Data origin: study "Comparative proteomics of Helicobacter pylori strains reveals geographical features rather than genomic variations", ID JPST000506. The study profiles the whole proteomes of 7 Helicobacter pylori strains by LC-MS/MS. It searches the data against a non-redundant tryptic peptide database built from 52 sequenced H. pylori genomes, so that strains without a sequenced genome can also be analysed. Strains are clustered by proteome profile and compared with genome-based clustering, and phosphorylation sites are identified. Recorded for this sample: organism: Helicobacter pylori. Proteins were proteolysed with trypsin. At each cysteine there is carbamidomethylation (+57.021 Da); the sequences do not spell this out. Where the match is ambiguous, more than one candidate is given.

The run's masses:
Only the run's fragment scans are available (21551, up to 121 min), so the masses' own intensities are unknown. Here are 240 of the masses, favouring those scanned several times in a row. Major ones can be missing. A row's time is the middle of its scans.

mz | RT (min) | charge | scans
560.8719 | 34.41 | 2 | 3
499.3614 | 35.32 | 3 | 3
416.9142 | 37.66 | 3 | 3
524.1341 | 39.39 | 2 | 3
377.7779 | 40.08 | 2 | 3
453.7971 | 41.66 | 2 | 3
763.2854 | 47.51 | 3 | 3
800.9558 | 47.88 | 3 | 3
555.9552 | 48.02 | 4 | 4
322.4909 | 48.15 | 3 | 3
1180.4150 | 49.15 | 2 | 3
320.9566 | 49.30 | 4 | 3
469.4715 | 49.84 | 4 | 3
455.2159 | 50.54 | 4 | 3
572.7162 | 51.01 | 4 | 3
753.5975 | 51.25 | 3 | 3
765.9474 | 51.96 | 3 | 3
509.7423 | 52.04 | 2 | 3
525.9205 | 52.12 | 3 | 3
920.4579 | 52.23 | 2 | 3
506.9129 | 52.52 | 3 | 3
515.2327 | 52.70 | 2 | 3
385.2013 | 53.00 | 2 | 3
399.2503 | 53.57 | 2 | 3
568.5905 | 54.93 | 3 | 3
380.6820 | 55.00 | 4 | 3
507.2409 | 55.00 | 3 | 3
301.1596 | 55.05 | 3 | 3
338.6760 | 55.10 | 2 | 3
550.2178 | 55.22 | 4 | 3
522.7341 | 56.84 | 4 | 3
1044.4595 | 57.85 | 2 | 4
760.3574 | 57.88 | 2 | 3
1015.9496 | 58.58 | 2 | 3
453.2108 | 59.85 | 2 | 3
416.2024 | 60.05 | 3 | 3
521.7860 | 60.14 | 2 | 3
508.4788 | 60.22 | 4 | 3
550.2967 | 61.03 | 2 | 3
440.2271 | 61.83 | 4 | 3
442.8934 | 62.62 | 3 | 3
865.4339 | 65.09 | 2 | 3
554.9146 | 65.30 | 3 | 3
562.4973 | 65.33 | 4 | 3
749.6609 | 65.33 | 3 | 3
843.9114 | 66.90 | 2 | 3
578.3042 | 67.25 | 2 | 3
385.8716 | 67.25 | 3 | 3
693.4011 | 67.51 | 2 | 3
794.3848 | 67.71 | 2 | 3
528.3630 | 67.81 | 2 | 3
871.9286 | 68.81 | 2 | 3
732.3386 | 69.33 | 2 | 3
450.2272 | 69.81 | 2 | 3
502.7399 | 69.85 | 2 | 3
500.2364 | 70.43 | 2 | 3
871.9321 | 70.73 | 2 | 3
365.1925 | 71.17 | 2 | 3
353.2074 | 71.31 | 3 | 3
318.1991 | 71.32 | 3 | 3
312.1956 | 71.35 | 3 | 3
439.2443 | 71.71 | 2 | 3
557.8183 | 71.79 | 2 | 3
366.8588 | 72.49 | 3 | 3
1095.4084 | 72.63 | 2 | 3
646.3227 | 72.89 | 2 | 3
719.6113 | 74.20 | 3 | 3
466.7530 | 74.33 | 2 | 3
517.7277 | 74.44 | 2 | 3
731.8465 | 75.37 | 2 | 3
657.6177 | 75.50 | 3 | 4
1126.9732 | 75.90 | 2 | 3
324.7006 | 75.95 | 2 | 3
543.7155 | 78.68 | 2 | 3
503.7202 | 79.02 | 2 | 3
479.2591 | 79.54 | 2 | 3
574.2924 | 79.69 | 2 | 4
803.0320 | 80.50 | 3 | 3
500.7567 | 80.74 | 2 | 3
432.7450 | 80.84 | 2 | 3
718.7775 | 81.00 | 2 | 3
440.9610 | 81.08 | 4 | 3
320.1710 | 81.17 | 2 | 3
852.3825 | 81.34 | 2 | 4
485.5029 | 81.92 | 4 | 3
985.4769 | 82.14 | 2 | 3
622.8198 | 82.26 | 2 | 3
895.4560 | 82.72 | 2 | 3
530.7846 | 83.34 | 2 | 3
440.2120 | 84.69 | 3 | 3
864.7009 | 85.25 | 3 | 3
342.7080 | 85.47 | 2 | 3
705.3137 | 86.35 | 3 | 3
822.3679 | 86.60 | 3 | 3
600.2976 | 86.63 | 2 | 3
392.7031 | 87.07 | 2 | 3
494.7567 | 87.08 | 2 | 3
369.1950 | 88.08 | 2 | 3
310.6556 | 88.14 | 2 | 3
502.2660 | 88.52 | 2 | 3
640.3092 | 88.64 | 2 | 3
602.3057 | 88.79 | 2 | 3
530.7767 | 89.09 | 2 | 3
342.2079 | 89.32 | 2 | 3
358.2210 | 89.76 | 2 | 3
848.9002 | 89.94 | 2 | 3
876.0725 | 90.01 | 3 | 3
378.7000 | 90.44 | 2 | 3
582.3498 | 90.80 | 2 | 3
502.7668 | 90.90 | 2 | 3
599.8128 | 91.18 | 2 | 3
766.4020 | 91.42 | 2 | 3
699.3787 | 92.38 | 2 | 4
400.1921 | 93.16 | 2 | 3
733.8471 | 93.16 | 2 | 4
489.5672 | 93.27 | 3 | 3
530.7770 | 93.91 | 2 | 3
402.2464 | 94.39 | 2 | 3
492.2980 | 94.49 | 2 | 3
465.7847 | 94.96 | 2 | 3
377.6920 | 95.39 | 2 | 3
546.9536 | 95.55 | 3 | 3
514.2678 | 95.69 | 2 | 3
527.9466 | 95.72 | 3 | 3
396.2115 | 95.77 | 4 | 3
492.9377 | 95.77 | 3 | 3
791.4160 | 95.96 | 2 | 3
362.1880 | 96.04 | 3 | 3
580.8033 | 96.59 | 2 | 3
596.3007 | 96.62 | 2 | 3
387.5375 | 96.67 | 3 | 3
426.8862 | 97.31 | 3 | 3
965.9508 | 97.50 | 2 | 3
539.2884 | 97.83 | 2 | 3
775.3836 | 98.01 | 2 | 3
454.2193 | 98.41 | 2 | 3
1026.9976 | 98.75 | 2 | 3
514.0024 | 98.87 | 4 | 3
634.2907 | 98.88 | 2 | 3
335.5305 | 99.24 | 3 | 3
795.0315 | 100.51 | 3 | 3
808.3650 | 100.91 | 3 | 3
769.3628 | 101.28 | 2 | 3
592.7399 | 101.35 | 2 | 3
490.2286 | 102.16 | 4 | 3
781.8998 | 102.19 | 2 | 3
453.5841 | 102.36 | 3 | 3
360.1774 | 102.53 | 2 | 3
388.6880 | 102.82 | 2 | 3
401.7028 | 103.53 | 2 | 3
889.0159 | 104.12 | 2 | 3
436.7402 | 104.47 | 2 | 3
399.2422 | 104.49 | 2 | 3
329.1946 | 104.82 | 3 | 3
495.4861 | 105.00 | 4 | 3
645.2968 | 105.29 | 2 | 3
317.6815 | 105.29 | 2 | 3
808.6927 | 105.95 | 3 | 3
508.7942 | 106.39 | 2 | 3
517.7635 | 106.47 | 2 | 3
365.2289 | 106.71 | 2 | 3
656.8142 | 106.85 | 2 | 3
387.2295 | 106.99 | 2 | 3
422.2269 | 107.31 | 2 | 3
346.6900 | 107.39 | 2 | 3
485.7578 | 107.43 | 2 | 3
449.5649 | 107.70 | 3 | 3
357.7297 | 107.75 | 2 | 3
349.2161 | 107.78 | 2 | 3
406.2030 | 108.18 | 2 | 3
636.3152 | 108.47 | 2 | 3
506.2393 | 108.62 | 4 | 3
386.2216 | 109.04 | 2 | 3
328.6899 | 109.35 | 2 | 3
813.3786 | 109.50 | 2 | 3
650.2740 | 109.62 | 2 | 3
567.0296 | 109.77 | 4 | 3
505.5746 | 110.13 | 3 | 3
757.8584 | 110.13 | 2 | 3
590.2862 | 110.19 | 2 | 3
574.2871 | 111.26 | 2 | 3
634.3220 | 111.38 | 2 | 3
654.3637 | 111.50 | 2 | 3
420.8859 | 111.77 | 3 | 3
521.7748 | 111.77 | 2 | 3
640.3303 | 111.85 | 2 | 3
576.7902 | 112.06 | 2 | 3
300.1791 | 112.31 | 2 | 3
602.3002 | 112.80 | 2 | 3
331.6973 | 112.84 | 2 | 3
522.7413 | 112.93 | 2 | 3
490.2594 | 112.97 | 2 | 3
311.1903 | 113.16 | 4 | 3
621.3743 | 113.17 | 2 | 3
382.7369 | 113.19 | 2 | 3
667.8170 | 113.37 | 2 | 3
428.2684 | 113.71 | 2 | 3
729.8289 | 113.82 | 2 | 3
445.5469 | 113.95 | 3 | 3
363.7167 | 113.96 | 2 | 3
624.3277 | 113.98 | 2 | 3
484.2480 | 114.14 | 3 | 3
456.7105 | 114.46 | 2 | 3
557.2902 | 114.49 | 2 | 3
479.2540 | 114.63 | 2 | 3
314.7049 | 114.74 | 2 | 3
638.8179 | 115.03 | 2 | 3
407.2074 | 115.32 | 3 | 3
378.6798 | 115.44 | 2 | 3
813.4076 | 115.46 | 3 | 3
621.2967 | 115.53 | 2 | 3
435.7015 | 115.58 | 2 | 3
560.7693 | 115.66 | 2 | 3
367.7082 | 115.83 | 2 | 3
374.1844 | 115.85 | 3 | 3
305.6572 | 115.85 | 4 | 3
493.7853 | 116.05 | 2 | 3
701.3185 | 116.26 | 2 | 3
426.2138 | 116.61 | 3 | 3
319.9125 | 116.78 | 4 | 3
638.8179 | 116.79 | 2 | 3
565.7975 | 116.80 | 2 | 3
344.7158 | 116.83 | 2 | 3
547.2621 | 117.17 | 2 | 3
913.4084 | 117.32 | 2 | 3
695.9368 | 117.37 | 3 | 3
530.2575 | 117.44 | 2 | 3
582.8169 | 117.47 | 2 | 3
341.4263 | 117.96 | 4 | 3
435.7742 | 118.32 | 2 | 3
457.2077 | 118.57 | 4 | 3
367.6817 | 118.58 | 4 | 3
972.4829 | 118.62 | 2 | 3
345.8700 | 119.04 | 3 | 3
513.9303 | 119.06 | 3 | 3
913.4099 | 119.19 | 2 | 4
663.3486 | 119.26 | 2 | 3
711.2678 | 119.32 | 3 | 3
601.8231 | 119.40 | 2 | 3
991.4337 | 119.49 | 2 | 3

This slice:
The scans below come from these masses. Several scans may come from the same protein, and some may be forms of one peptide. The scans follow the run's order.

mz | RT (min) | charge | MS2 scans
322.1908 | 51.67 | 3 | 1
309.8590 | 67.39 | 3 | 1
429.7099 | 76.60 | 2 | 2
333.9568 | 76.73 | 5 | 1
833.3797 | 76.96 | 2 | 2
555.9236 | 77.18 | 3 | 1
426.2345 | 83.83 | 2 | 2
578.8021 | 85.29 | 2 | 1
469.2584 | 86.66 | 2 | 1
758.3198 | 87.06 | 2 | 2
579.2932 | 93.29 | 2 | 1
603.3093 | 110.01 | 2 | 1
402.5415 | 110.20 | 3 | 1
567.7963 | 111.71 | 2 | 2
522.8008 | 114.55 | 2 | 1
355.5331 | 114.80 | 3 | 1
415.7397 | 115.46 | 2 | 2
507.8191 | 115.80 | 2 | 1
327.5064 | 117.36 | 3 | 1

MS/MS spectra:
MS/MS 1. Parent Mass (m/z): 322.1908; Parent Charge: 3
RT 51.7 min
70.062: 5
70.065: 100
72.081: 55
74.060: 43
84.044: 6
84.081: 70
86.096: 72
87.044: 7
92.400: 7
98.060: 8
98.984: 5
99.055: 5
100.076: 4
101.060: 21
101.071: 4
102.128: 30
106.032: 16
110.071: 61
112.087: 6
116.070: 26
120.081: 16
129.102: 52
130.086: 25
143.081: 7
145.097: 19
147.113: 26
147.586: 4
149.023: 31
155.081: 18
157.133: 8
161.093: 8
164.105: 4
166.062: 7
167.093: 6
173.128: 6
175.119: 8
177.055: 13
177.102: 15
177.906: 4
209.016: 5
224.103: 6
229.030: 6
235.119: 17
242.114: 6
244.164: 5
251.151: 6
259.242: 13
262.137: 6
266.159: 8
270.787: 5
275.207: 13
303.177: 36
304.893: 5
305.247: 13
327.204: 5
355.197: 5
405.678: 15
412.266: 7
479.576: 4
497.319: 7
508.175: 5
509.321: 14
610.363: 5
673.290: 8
ID: unassigned

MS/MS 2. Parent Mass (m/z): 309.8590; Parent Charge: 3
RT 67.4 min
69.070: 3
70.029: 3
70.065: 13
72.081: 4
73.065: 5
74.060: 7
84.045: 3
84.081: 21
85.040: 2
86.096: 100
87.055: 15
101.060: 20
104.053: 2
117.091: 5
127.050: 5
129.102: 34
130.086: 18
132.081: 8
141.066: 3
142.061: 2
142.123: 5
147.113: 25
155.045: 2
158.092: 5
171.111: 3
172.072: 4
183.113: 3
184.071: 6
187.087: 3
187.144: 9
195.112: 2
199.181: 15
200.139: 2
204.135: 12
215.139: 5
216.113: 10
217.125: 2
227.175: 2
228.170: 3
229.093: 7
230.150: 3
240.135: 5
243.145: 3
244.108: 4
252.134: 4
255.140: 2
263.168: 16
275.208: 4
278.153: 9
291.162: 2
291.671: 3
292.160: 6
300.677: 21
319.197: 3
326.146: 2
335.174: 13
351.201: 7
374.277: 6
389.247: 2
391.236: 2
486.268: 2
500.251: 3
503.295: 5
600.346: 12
ID: LITPNNKK
Confidence: 0.90
Source protein: Cag pathogenicity island protein Cagb (cagb, D3XNT2)
Ions assigned: 86.096 imm. L/I; 129.102 y1-H2O+; 147.113 y1+; 300.677 y5++; 84.081 imm. K-NH3; 130.086 y1-NH3+; 87.055 imm. N; 199.181 a2+; 70.065 imm. P; 600.346 y5+; 187.144 int IT-CO; 74.060 y1++; 351.201 y6++; 229.093 int NN; 292.160 y5-NH3++; 503.295 y4+; 215.139 int IT; 275.208 y2+; 243.145 int NK; 326.146 int PNN; 391.236 b7++; 227.175 b2+; 486.268 y4-NH3+; 389.247 y3+

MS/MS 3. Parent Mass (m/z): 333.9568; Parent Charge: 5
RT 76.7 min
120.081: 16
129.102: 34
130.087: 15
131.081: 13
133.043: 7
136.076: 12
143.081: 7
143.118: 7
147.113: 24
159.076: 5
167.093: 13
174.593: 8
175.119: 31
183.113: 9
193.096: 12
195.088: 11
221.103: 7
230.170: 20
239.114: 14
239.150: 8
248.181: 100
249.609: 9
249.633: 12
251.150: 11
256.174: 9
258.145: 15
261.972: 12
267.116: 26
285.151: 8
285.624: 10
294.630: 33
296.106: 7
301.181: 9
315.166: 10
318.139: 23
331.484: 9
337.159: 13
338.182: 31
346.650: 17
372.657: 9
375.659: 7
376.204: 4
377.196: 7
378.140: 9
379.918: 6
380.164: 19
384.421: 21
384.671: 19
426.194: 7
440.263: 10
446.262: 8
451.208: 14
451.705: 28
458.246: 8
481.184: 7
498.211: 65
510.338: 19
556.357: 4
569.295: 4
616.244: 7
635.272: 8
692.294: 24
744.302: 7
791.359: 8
ID: IEEHTHQVGHCYR
Confidence: 0.99
Source protein: Valine--tRNA ligase (valS, P56000)
Ions assigned: 498.211 y3+; 338.182 y2+; 175.119 y1+; 451.705 y7-NH3++; 692.294 y5+; 318.139 y4++; 346.650 y5++; 136.076 imm. Y; 249.609 y3++; 791.359 y6+; 635.272 y4+; 133.043 imm. C(cam); 481.184 y3-NH3+

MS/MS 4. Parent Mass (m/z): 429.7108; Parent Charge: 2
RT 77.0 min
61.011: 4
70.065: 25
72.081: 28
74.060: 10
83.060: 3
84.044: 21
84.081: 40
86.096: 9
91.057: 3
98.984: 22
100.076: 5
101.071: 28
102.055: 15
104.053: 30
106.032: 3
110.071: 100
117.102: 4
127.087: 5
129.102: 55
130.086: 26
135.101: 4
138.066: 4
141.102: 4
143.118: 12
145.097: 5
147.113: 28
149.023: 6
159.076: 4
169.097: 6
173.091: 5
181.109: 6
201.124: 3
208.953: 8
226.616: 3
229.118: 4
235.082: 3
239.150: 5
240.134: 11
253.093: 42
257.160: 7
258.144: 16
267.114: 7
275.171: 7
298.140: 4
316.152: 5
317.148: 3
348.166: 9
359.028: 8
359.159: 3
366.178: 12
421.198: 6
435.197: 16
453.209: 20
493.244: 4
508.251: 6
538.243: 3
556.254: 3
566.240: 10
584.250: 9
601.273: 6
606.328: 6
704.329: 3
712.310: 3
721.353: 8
ID: HDLSMQK
Confidence: 0.99
Source protein: Peptidylprolyl isomerase (HGK51_04765, A0ABD7CCM7)
Ions assigned: 110.071 imm. H; 129.102 y1-H2O+; 253.093 b2+; 84.081 imm. K-NH3; 104.053 imm. M; 101.071 imm. Q; 147.113 y1+; 130.086 y1-NH3+; 84.044 imm. Q-NH3; 453.209 b4+; 435.197 b4-H2O+; 258.144 y2-NH3+; 366.178 b3+; 566.240 b5-H2O+; 348.166 b3-H2O+; 86.096 imm. L/I; 584.250 b5+; 721.353 y6+; 257.160 y2-H2O+; 275.171 y2+; 421.198 prec-NH3++; 606.328 y5+; 316.152 int DLS; 493.244 y4+; 298.140 int DLS-H2O; 229.118 int DL; 704.329 y6-NH3+; 556.254 a5+; 712.310 b6+; 201.124 int LS; 235.082 b2-H2O+

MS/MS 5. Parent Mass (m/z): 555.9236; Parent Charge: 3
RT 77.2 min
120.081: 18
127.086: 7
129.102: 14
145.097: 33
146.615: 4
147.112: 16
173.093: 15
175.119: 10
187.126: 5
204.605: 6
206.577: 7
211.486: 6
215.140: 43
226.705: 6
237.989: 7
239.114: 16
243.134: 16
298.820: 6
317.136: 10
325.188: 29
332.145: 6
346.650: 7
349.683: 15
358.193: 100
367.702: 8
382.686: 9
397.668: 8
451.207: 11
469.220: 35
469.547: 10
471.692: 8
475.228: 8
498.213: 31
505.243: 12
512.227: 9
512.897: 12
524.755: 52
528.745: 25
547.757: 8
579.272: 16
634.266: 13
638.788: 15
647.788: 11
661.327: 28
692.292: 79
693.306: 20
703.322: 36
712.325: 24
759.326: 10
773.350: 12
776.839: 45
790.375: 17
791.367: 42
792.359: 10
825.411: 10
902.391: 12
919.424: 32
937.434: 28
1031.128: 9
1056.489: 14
Same neutral mass as scan 3, in a different charge state and at about the same time. Shared peaks include scan 3's y1+, y3+, y5+, y5++ and y6+.
ID: IEEHTHQVGHCYR
Confidence: 0.99
Source protein: Valine--tRNA ligase (valS, P56000)
Ions assigned: 692.292 y5+; 776.839 y12++; 215.140 a2+; 791.367 y6+; 703.322 y11-H2O++; 919.424 y7+; 498.213 y3+; 528.745 y8++; 712.325 y11++; 243.134 b2+; 239.114 int HT; 579.272 y9++; 638.788 y10-H2O++; 1056.489 y8+; 902.391 y7-NH3+; 647.788 y10++; 175.119 y1+; 346.650 y5++

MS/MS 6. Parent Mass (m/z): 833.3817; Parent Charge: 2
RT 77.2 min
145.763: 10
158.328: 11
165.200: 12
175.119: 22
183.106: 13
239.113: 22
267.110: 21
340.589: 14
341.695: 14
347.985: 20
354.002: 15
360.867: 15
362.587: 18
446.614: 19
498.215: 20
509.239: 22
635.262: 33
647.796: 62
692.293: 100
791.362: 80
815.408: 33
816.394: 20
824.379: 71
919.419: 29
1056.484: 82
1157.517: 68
The same neutral mass as scan 5, at another charge and at about the same time. Shared peaks include that scan's y1+, y3+, y5+, y6+, y7+, y8+ and y10++.
ID: IEEHTHQVGHCYR
Confidence: 0.99
Source protein: Valine--tRNA ligase (valS, P56000)
Ions assigned: 692.293 y5+; 1056.484 y8+; 791.362 y6+; 824.379 prec-H2O++; 1157.517 y9+; 647.796 y10++; 635.262 y4+; 919.419 y7+; 239.113 int HT; 175.119 y1+; 509.239 b4+; 267.110 int EH; 498.215 y3+

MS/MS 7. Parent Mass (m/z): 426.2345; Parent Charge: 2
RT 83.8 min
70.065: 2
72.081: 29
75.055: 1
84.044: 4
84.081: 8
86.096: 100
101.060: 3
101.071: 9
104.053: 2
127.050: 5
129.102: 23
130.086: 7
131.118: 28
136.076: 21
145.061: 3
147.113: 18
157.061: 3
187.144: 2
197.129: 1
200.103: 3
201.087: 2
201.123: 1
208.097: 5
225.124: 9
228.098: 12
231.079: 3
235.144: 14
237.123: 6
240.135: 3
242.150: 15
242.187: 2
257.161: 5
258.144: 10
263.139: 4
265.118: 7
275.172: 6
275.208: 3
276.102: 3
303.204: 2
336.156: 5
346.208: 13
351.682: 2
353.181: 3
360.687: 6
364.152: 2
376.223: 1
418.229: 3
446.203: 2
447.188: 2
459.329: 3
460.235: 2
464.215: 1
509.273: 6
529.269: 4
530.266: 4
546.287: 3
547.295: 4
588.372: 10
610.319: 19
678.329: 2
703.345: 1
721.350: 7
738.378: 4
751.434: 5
ID: LQTYAQK
Confidence: 0.99
Source protein: Valine--tRNA ligase (valS, P56000)
Ions assigned: 86.096 imm. L/I; 129.102 y1-H2O+; 136.076 imm. Y; 610.319 y5+; 147.113 y1+; 242.150 b2+; 346.208 y3+; 258.144 y2-NH3+; 225.124 b2-NH3+; 101.071 imm. Q; 84.081 imm. K-NH3; 130.086 y1-NH3+; 265.118 int TY; 721.350 y6-NH3+; 237.123 int TY-CO; 275.172 y2+; 360.687 y6-H2O++; 509.273 y4+; 257.161 y2-H2O+; 336.156 int TYA; 738.378 y6+; 84.044 imm. Q-NH3; 200.103 int AQ; 464.215 int QTYA

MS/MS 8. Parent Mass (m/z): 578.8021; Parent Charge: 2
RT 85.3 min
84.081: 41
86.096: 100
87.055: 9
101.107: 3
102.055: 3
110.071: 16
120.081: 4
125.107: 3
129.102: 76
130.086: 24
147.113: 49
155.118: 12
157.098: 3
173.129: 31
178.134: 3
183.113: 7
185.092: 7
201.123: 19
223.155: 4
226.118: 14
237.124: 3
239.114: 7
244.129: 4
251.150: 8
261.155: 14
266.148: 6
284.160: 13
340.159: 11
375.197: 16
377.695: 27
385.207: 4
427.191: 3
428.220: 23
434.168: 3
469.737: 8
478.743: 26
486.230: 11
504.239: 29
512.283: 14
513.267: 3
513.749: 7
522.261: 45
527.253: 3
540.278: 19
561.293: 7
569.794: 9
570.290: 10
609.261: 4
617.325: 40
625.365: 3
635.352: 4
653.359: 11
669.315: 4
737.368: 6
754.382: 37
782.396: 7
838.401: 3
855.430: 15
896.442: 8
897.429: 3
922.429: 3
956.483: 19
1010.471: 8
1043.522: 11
ID: LSTTHLENNK
Confidence: 0.99
Source protein: Valine--tRNA ligase (valS, P56000)
Ions assigned: 86.096 imm. L/I; 129.102 y1-H2O+; 147.113 y1+; 522.261 y9++; 84.081 imm. K-NH3; 617.325 y5+; 754.382 y6+; 173.129 a2+; 504.239 y4+; 377.695 y6++; 478.743 y8++; 130.086 y1-NH3+; 428.220 y7++; 201.123 b2+; 540.278 b5+; 956.483 y8+; 110.071 imm. H; 375.197 y3+; 855.430 y7+; 261.155 y2+; 512.283 a5+; 284.160 b3-H2O+; 340.159 int TTH; 653.359 b6+; 1043.522 y9+; 486.230 y4-H2O+; 570.290 prec-NH3++; 87.055 imm. N; 569.794 prec-H2O++; 251.150 int HL; 896.442 b8+; 469.737 y8-H2O++; 239.114 int TH; 782.396 b7+; 513.749 y9-NH3++; 183.113 b2-H2O+; 737.368 y6-NH3+; 244.129 y2-NH3+; 385.207 b4-H2O+; 635.352 b6-H2O+; 223.155 int HL-CO; 427.191 int STTH; 625.365 a6+; 102.055 imm. E; 838.401 y7-NH3+; 101.107 imm. K

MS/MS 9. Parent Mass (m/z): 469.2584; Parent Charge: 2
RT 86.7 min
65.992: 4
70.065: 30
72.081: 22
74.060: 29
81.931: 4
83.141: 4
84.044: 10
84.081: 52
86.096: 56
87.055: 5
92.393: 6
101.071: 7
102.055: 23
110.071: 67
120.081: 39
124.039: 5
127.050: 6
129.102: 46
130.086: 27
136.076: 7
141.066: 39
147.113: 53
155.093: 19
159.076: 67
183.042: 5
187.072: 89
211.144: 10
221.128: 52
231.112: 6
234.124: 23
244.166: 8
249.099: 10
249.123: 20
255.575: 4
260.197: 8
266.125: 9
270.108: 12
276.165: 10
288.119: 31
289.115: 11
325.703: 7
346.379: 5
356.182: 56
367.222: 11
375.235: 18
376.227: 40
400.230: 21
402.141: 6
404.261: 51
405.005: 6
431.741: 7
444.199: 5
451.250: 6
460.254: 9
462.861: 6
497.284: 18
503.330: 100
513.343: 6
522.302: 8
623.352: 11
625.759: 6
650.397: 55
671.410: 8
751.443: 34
ID: GETFVTRK
Confidence: 0.85
Source protein: GDP-mannose 4,6-dehydratase (gmd, O24885)
Ions assigned: 503.330 y4+; 187.072 b2+; 159.076 a2+; 650.397 y5+; 147.113 y1+; 84.081 imm. K-NH3; 221.128 int TF-CO; 404.261 y3+; 129.102 y1-H2O+; 376.227 y6++; 120.081 imm. F; 751.443 y6+; 288.119 b3+; 74.060 imm. T; 130.086 y1-NH3+; 102.055 imm. E; 72.081 imm. V; 249.123 int TF; 270.108 b3-H2O+; 367.222 y6-H2O++; 84.044 imm. E-H2O; 460.254 prec-H2O++; 431.741 y7-H2O++; 325.703 y5++; 231.112 int TF-H2O

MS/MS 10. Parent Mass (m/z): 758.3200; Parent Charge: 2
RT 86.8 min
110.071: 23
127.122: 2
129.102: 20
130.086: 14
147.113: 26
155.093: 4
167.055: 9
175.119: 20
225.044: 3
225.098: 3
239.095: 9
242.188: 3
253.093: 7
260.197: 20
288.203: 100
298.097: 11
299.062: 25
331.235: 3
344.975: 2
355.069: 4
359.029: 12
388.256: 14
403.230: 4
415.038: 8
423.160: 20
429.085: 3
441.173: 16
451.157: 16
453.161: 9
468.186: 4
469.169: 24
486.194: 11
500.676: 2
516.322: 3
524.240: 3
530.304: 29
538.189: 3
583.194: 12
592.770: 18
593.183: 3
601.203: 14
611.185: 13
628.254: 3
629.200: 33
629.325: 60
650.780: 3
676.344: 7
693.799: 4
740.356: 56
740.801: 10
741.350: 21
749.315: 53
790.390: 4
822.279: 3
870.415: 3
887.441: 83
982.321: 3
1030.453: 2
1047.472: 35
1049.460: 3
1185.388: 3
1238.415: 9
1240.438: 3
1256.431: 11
ID: ESDHCPNCQGALK
Confidence: 0.99
Source protein: a variant or close relative of Proline--tRNA ligase (proS, P56124)
Ions assigned: 887.441 y8+; 749.315 prec-H2O++; 1047.472 y9+; 629.200 b5+; 147.113 y1+; 469.169 b4+; 110.071 imm. H; 129.102 y1-H2O+; 260.197 y2+; 592.770 y10++; 451.157 b4-H2O+; 441.173 a4+; 130.086 y1-NH3+; 388.256 y4+; 601.203 a5+; 611.185 b5-H2O+; 298.097 int HC; 676.344 y6+; 253.093 int DH; 693.799 y12++; 790.390 y7+; 331.235 y3+; 225.098 int DH-CO; 982.321 b8-H2O+; 870.415 y8-NH3+; 524.240 y9++; 628.254 int PNCQGA; 242.188 y2-H2O+; 822.279 b7-H2O+; 1030.453 y9-NH3+

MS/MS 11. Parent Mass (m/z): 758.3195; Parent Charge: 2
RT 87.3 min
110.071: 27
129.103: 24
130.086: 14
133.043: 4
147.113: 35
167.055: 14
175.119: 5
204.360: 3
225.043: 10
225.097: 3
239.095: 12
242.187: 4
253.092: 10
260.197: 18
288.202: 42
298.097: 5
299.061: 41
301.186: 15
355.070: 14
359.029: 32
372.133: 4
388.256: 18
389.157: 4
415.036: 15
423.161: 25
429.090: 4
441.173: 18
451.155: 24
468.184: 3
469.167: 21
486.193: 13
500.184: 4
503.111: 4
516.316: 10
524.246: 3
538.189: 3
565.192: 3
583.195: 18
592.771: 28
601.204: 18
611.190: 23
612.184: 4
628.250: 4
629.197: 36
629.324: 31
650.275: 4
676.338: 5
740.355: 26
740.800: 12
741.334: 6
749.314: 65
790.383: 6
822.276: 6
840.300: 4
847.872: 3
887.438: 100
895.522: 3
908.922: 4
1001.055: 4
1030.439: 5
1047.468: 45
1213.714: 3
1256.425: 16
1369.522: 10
The same precursor as scan 10. The peaks in common include that scan's y2+, y4+, y6+, y7+, y8+, y9+, y9++ and y10++.
ID: ESDHCPNCQGALK
Confidence: 0.99
Source protein: a variant or close relative of Proline--tRNA ligase (proS, P56124)
Ions assigned: 887.438 y8+; 749.314 prec-H2O++; 1047.468 y9+; 629.197 b5+; 147.113 y1+; 592.771 y10++; 110.071 imm. H; 451.155 b4-H2O+; 129.103 y1-H2O+; 611.190 b5-H2O+; 469.167 b4+; 260.197 y2+; 388.256 y4+; 601.204 a5+; 441.173 a4+; 1256.425 b11+; 130.086 y1-NH3+; 253.092 int DH; 516.316 y5+; 1369.522 b12+; 822.276 b7-H2O+; 790.383 y7+; 298.097 int HC; 676.338 y6+; 1030.439 y9-NH3+; 372.133 int CPN; 628.250 int PNCQGA; 133.043 imm. C(cam); 840.300 b7+; 650.275 y11++; 242.187 y2-H2O+; 524.246 y9++; 225.097 int DH-CO

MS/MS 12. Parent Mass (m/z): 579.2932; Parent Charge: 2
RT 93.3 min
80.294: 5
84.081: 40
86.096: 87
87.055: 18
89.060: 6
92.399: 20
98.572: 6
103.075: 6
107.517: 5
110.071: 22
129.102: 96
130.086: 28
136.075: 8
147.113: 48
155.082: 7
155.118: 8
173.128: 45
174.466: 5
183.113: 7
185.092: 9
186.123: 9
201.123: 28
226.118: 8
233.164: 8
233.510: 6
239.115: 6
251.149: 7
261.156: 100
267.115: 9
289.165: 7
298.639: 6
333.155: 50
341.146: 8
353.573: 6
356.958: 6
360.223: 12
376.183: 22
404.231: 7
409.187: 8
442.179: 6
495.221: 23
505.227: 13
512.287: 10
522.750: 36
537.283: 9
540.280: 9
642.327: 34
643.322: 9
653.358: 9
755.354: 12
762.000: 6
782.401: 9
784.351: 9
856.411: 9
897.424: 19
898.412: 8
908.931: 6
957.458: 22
Compared with scan 8, this peptide measures about 0.98 Da heavier. The peaks in common include scan 8's b2+, b5+, b6+, b7+, y1+ and y2+. Shifted by that mass: scan 8's b8+ to 897.424, y3+ to 376.183, y4+ to 505.227, y6+ to 755.354, y7+ to 856.411.
ID: LSTTHLEN[Deamidated]NK
Confidence: 0.98
Source protein: Valine--tRNA ligase (valS, P56000)
Ions assigned: 261.156 y2+; 129.102 y1-H2O+; 86.096 imm. L/I; 147.113 y1+; 173.128 a2+; 84.081 imm. K-NH3; 522.750 y9++; 201.123 b2+; 130.086 y1-NH3+; 495.221 int HLEN[Deamidated]; 110.071 imm. H; 376.183 y3+; 957.458 y8+; 897.424 b8+; 87.055 imm. N; 505.227 y4+; 755.354 y6+; 653.358 b6+; 782.401 b7+; 856.411 y7+; 540.280 b5+; 251.149 int HL; 183.113 b2-H2O+; 239.115 int TH

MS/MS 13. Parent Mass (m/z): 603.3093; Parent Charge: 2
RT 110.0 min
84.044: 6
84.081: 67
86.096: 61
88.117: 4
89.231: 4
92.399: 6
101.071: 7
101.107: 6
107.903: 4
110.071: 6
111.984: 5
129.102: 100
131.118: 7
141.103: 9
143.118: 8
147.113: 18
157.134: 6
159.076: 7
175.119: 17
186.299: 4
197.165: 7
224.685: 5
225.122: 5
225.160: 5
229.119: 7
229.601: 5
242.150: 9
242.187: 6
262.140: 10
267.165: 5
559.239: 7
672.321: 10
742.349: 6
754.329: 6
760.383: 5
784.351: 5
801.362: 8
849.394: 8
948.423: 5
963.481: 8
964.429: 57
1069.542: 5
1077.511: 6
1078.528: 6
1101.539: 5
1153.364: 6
ID: KIYEICSHR
Confidence: 0.99
Source protein: Valine--tRNA ligase (valS, P56000)
Ions assigned: 84.081 imm. K-NH3; 86.096 imm. L/I; 964.429 y7+; 175.119 y1+; 672.321 y5+; 801.362 y6+; 559.239 y4+; 242.187 b2+; 101.107 a1+; 110.071 imm. H; 1077.511 y8+; 84.044 imm. E-H2O; 784.351 y6-NH3+; 225.160 b2-NH3+

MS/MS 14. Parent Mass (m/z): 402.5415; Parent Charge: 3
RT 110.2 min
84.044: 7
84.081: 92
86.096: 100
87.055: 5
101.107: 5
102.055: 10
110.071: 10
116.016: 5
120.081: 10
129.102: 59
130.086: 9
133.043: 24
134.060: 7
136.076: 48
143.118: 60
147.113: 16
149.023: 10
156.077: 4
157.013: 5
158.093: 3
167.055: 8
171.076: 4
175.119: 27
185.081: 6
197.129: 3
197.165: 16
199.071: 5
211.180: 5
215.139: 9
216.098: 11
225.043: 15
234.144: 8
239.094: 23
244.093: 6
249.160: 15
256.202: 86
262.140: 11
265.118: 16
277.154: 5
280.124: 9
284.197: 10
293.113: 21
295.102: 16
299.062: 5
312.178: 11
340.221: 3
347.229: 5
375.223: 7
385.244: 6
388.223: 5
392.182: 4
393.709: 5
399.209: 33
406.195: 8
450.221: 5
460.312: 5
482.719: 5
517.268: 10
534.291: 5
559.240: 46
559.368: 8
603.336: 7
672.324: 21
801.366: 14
Same neutral mass as scan 13, at another charge and at about the same time. Shared peaks include scan 13's y1+, y4+, y5+ and y6+.
ID: KIYEICSHR
Confidence: 0.99
Source protein: Valine--tRNA ligase (valS, P56000)
Ions assigned: 86.096 imm. L/I; 84.081 imm. K-NH3; 136.076 imm. Y; 559.240 y4+; 399.209 y3+; 175.119 y1+; 133.043 imm. C(cam); 672.324 y5+; 801.366 y6+; 312.178 y2+; 517.268 b4-NH3+; 102.055 imm. E; 110.071 imm. H; 280.124 y4++; 406.195 int IYE; 84.044 imm. E-H2O; 101.107 a1+; 534.291 b4+; 388.223 b3-NH3+; 482.719 y7++; 392.182 y6-H2O++; 158.093 y1-NH3+

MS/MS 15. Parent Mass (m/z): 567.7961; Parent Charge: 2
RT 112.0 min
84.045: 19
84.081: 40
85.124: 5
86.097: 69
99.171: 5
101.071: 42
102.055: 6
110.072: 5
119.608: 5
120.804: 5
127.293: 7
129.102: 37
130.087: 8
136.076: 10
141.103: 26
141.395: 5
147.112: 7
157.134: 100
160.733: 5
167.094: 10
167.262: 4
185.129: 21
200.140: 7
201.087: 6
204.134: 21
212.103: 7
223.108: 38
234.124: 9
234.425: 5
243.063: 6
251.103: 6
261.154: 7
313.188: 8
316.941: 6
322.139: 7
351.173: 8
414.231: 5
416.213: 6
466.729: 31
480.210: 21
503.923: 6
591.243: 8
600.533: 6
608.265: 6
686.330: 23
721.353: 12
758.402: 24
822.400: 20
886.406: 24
ID: AIQTIQEM[Oxidation]GK
Confidence: 0.99
Source protein: Biotin carboxylase (HGK51_05130, A0ABD7CDF9)
Ions assigned: 157.134 a2+; 86.097 imm. L/I; 101.071 imm. Q; 84.081 imm. K-NH3; 129.102 y1-H2O+; 466.729 y8-H2O++; 758.402 y7-CH4SO+; 185.129 b2+; 204.134 y2+; 480.210 y4+; 822.400 y7+; 84.045 imm. E-H2O; 721.353 y6+; 591.243 y5-NH3+; 351.173 y3+; 130.087 y1-NH3+; 313.188 b3+; 147.112 y1+; 608.265 y5+; 102.055 imm. E; 416.213 y4-CH4SO+; 414.231 b4+

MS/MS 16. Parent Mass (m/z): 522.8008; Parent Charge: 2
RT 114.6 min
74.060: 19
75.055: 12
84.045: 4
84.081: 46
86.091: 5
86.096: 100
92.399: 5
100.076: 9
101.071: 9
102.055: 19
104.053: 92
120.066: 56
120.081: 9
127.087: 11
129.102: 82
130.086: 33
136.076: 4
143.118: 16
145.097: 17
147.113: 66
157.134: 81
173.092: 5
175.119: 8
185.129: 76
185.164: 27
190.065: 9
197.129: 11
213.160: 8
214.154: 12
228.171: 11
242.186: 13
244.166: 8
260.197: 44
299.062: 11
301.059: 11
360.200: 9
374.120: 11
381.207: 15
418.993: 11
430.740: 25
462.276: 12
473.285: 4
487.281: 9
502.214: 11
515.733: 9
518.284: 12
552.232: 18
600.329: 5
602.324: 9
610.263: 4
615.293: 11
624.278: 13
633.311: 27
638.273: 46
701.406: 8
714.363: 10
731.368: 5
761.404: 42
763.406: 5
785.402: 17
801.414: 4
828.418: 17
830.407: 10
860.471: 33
ID: ALVKDEEIK
Confidence: 0.99
Source protein: Methionyl-tRNA formyltransferase (fmt, A0A7K1P195)
Ions assigned: 86.096 imm. L/I; 129.102 y1-H2O+; 157.134 a2+; 185.129 b2+; 147.113 y1+; 84.081 imm. K-NH3; 260.197 y2+; 761.404 y6+; 130.086 y1-NH3+; 860.471 y7+; 633.311 y5+; 185.164 int LV-CO; 430.740 y7++; 102.055 imm. E; 785.402 b7+; 381.207 y6++; 242.186 y2-H2O+; 518.284 y4+; 615.293 y5-H2O+; 228.171 int VK; 502.214 int KDEE; 374.120 int DEE; 487.281 y8++; 213.160 int LV; 84.045 imm. E-H2O

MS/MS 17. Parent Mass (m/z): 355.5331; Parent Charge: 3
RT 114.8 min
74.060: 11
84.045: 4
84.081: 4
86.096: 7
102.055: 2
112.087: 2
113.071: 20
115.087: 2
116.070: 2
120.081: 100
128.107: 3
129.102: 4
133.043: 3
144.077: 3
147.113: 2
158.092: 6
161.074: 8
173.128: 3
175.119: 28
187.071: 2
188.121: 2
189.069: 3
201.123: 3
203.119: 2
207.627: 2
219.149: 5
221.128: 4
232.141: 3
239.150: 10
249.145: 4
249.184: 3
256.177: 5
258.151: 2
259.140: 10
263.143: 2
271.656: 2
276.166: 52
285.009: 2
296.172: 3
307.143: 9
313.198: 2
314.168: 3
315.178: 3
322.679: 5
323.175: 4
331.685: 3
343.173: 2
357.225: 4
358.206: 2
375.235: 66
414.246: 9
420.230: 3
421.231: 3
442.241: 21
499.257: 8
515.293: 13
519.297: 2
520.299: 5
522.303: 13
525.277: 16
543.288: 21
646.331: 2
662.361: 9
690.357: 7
ID: VRGETFVTR
Confidence: 0.99
Source protein: GDP-mannose 4,6-dehydratase (gmd, O24885)
Ions assigned: 120.081 b2-NH3++; 375.235 y3+; 276.166 y2+; 175.119 y1+; 543.288 b5+; 442.241 b4+; 525.277 b5-H2O+; 522.303 y4+; 515.293 a5+; 74.060 imm. T; 239.150 b2-NH3+; 259.140 y2-NH3+; 662.361 a6+; 414.246 a4+; 690.357 b6+; 158.092 y1-NH3+; 256.177 b2+; 357.225 y3-H2O+; 84.045 imm. E-H2O; 296.172 b3-NH3+; 201.123 int VT; 173.128 int VT-CO; 343.173 int RGE; 112.087 imm. R-NH3; 358.206 y3-NH3+; 102.055 imm. E; 313.198 b3+; 187.071 int GE; 188.121 y3++; 263.143 b5-H2O++

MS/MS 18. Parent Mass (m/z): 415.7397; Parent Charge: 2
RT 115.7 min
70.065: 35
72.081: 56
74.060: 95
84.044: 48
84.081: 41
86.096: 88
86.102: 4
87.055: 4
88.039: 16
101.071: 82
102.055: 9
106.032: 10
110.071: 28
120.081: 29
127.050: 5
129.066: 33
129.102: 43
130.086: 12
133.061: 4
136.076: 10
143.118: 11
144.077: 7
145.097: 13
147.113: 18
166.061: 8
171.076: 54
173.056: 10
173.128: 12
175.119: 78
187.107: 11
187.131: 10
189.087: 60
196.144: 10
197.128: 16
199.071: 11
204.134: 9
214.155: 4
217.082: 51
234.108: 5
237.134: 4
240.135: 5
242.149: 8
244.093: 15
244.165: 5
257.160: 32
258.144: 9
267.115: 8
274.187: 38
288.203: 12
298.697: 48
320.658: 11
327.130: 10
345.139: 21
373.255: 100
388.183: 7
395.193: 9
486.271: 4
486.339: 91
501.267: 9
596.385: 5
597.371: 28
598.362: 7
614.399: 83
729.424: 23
ID: TDQIVVR
Confidence: 0.99
Source protein: a variant or close relative of GDP-mannose 4,6-dehydratase (gmd, O24885)
Ions assigned: 373.255 y3+; 74.060 a1+; 486.339 y4+; 86.096 imm. L/I; 614.399 y5+; 101.071 imm. Q; 175.119 y1+; 189.087 a2+; 72.081 imm. V; 217.082 b2+; 84.044 imm. Q-NH3; 274.187 y2+; 257.160 y2-NH3+; 597.371 y5-NH3+; 729.424 y6+; 345.139 b3+; 88.039 imm. D; 244.093 int DQ; 199.071 b2-H2O+; 327.130 b3-H2O+; 242.149 int QI; 214.155 int QI-CO

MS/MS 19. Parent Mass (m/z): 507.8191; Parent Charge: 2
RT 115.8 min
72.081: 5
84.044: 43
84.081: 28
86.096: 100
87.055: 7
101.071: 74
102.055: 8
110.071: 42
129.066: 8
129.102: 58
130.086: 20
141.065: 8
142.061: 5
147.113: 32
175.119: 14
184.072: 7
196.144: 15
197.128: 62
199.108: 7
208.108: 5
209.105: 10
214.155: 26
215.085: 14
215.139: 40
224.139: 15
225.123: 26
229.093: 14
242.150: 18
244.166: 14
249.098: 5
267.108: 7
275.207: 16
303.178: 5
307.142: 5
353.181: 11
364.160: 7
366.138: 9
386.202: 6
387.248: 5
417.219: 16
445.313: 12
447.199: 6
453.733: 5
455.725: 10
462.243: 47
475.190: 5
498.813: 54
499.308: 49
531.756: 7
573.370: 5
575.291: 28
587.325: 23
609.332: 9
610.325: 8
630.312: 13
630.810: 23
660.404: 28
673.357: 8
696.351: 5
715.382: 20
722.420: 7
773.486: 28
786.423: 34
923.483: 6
ID: QLLSQGIKK
Confidence: 0.99
Source protein: Valine--tRNA ligase (valS, P56000)
Ions assigned: 86.096 imm. L/I; 101.071 a1+; 129.102 y1-H2O+; 498.813 prec-H2O++; 499.308 prec-NH3++; 84.044 imm. Q-NH3; 147.113 y1+; 84.081 imm. K-NH3; 773.486 y7+; 660.404 y6+; 225.123 b2-NH3+; 214.155 a2+; 130.086 y1-NH3+; 242.150 b2+; 275.207 y2+; 224.139 b2-H2O+; 445.313 y4+; 609.332 b6-H2O+; 722.420 b7-H2O+; 386.202 int LSQG; 387.248 y7++; 573.370 y5+

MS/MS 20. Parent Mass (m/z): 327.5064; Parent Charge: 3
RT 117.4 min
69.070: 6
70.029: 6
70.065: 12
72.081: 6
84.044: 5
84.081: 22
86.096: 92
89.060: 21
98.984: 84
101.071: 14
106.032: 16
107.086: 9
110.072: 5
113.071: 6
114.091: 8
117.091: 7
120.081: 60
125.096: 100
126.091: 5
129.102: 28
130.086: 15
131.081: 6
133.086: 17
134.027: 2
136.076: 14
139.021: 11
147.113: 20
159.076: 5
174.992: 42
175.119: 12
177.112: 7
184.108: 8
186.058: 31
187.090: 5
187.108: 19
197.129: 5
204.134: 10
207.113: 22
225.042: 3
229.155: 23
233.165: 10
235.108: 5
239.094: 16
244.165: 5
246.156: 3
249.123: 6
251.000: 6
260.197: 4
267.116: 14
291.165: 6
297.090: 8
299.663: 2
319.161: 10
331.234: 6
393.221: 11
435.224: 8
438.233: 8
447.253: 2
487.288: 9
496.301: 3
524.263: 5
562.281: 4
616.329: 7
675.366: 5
ID: ASFLDKN[Deamidated]GK
Confidence: 0.95
Source protein: Proline--tRNA ligase (proS, P56124)
Ions assigned: 86.096 imm. L/I; 120.081 imm. F; 129.102 y1-H2O+; 84.081 imm. K-NH3; 147.113 y1+; 187.108 y2-NH3+; 130.086 y1-NH3+; 319.161 y3+; 204.134 y2+; 131.081 a2+; 159.076 b2+; 675.366 y6+; 562.281 y5+; 447.253 y4+

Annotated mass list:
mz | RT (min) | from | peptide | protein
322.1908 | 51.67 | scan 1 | unlabelled | -
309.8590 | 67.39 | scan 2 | LITPNNKK | cagb
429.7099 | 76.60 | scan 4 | HDLSMQK | Peptidylprolyl isomerase (A0ABD7CCM7)
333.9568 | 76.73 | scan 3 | IEEHTHQVGHCYR | valS
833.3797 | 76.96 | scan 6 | IEEHTHQVGHCYR | valS
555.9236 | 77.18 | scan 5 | IEEHTHQVGHCYR | valS
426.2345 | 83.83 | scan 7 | LQTYAQK | valS
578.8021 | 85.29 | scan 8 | LSTTHLENNK | valS
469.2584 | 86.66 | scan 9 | GETFVTRK | gmd
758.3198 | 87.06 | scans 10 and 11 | ESDHCPNCQGALK | a variant or close relative of proS
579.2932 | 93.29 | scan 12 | LSTTHLEN[Deamidated]NK | valS
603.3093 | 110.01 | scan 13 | KIYEICSHR | valS
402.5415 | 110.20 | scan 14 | KIYEICSHR | valS
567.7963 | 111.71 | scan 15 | AIQTIQEM[Oxidation]GK | Biotin carboxylase (A0ABD7CDF9)
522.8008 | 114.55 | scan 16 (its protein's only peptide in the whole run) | ALVKDEEIK | fmt (rests on one peptide)
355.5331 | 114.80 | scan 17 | VRGETFVTR | gmd
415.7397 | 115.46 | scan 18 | TDQIVVR | a variant or close relative of gmd
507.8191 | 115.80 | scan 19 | QLLSQGIKK | valS
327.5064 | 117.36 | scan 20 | ASFLDKN[Deamidated]GK | proS

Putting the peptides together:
- Scans 3, 5, 6, 7, 8, 12, 13, 14 and 19: 5 peptides of Valine--tRNA ligase (valS, P56000). These scans cover residues 18-26, 102-110, 340-352, 572-581 and 768-774 of its 874 residues.
- Scans 9, 17 and 18: 3 peptides of GDP-mannose 4,6-dehydratase (gmd, O24885) or of its close relatives.
- Scans 10, 11 and 20: 2 peptides of Proline--tRNA ligase (proS, P56124) or of its close relatives.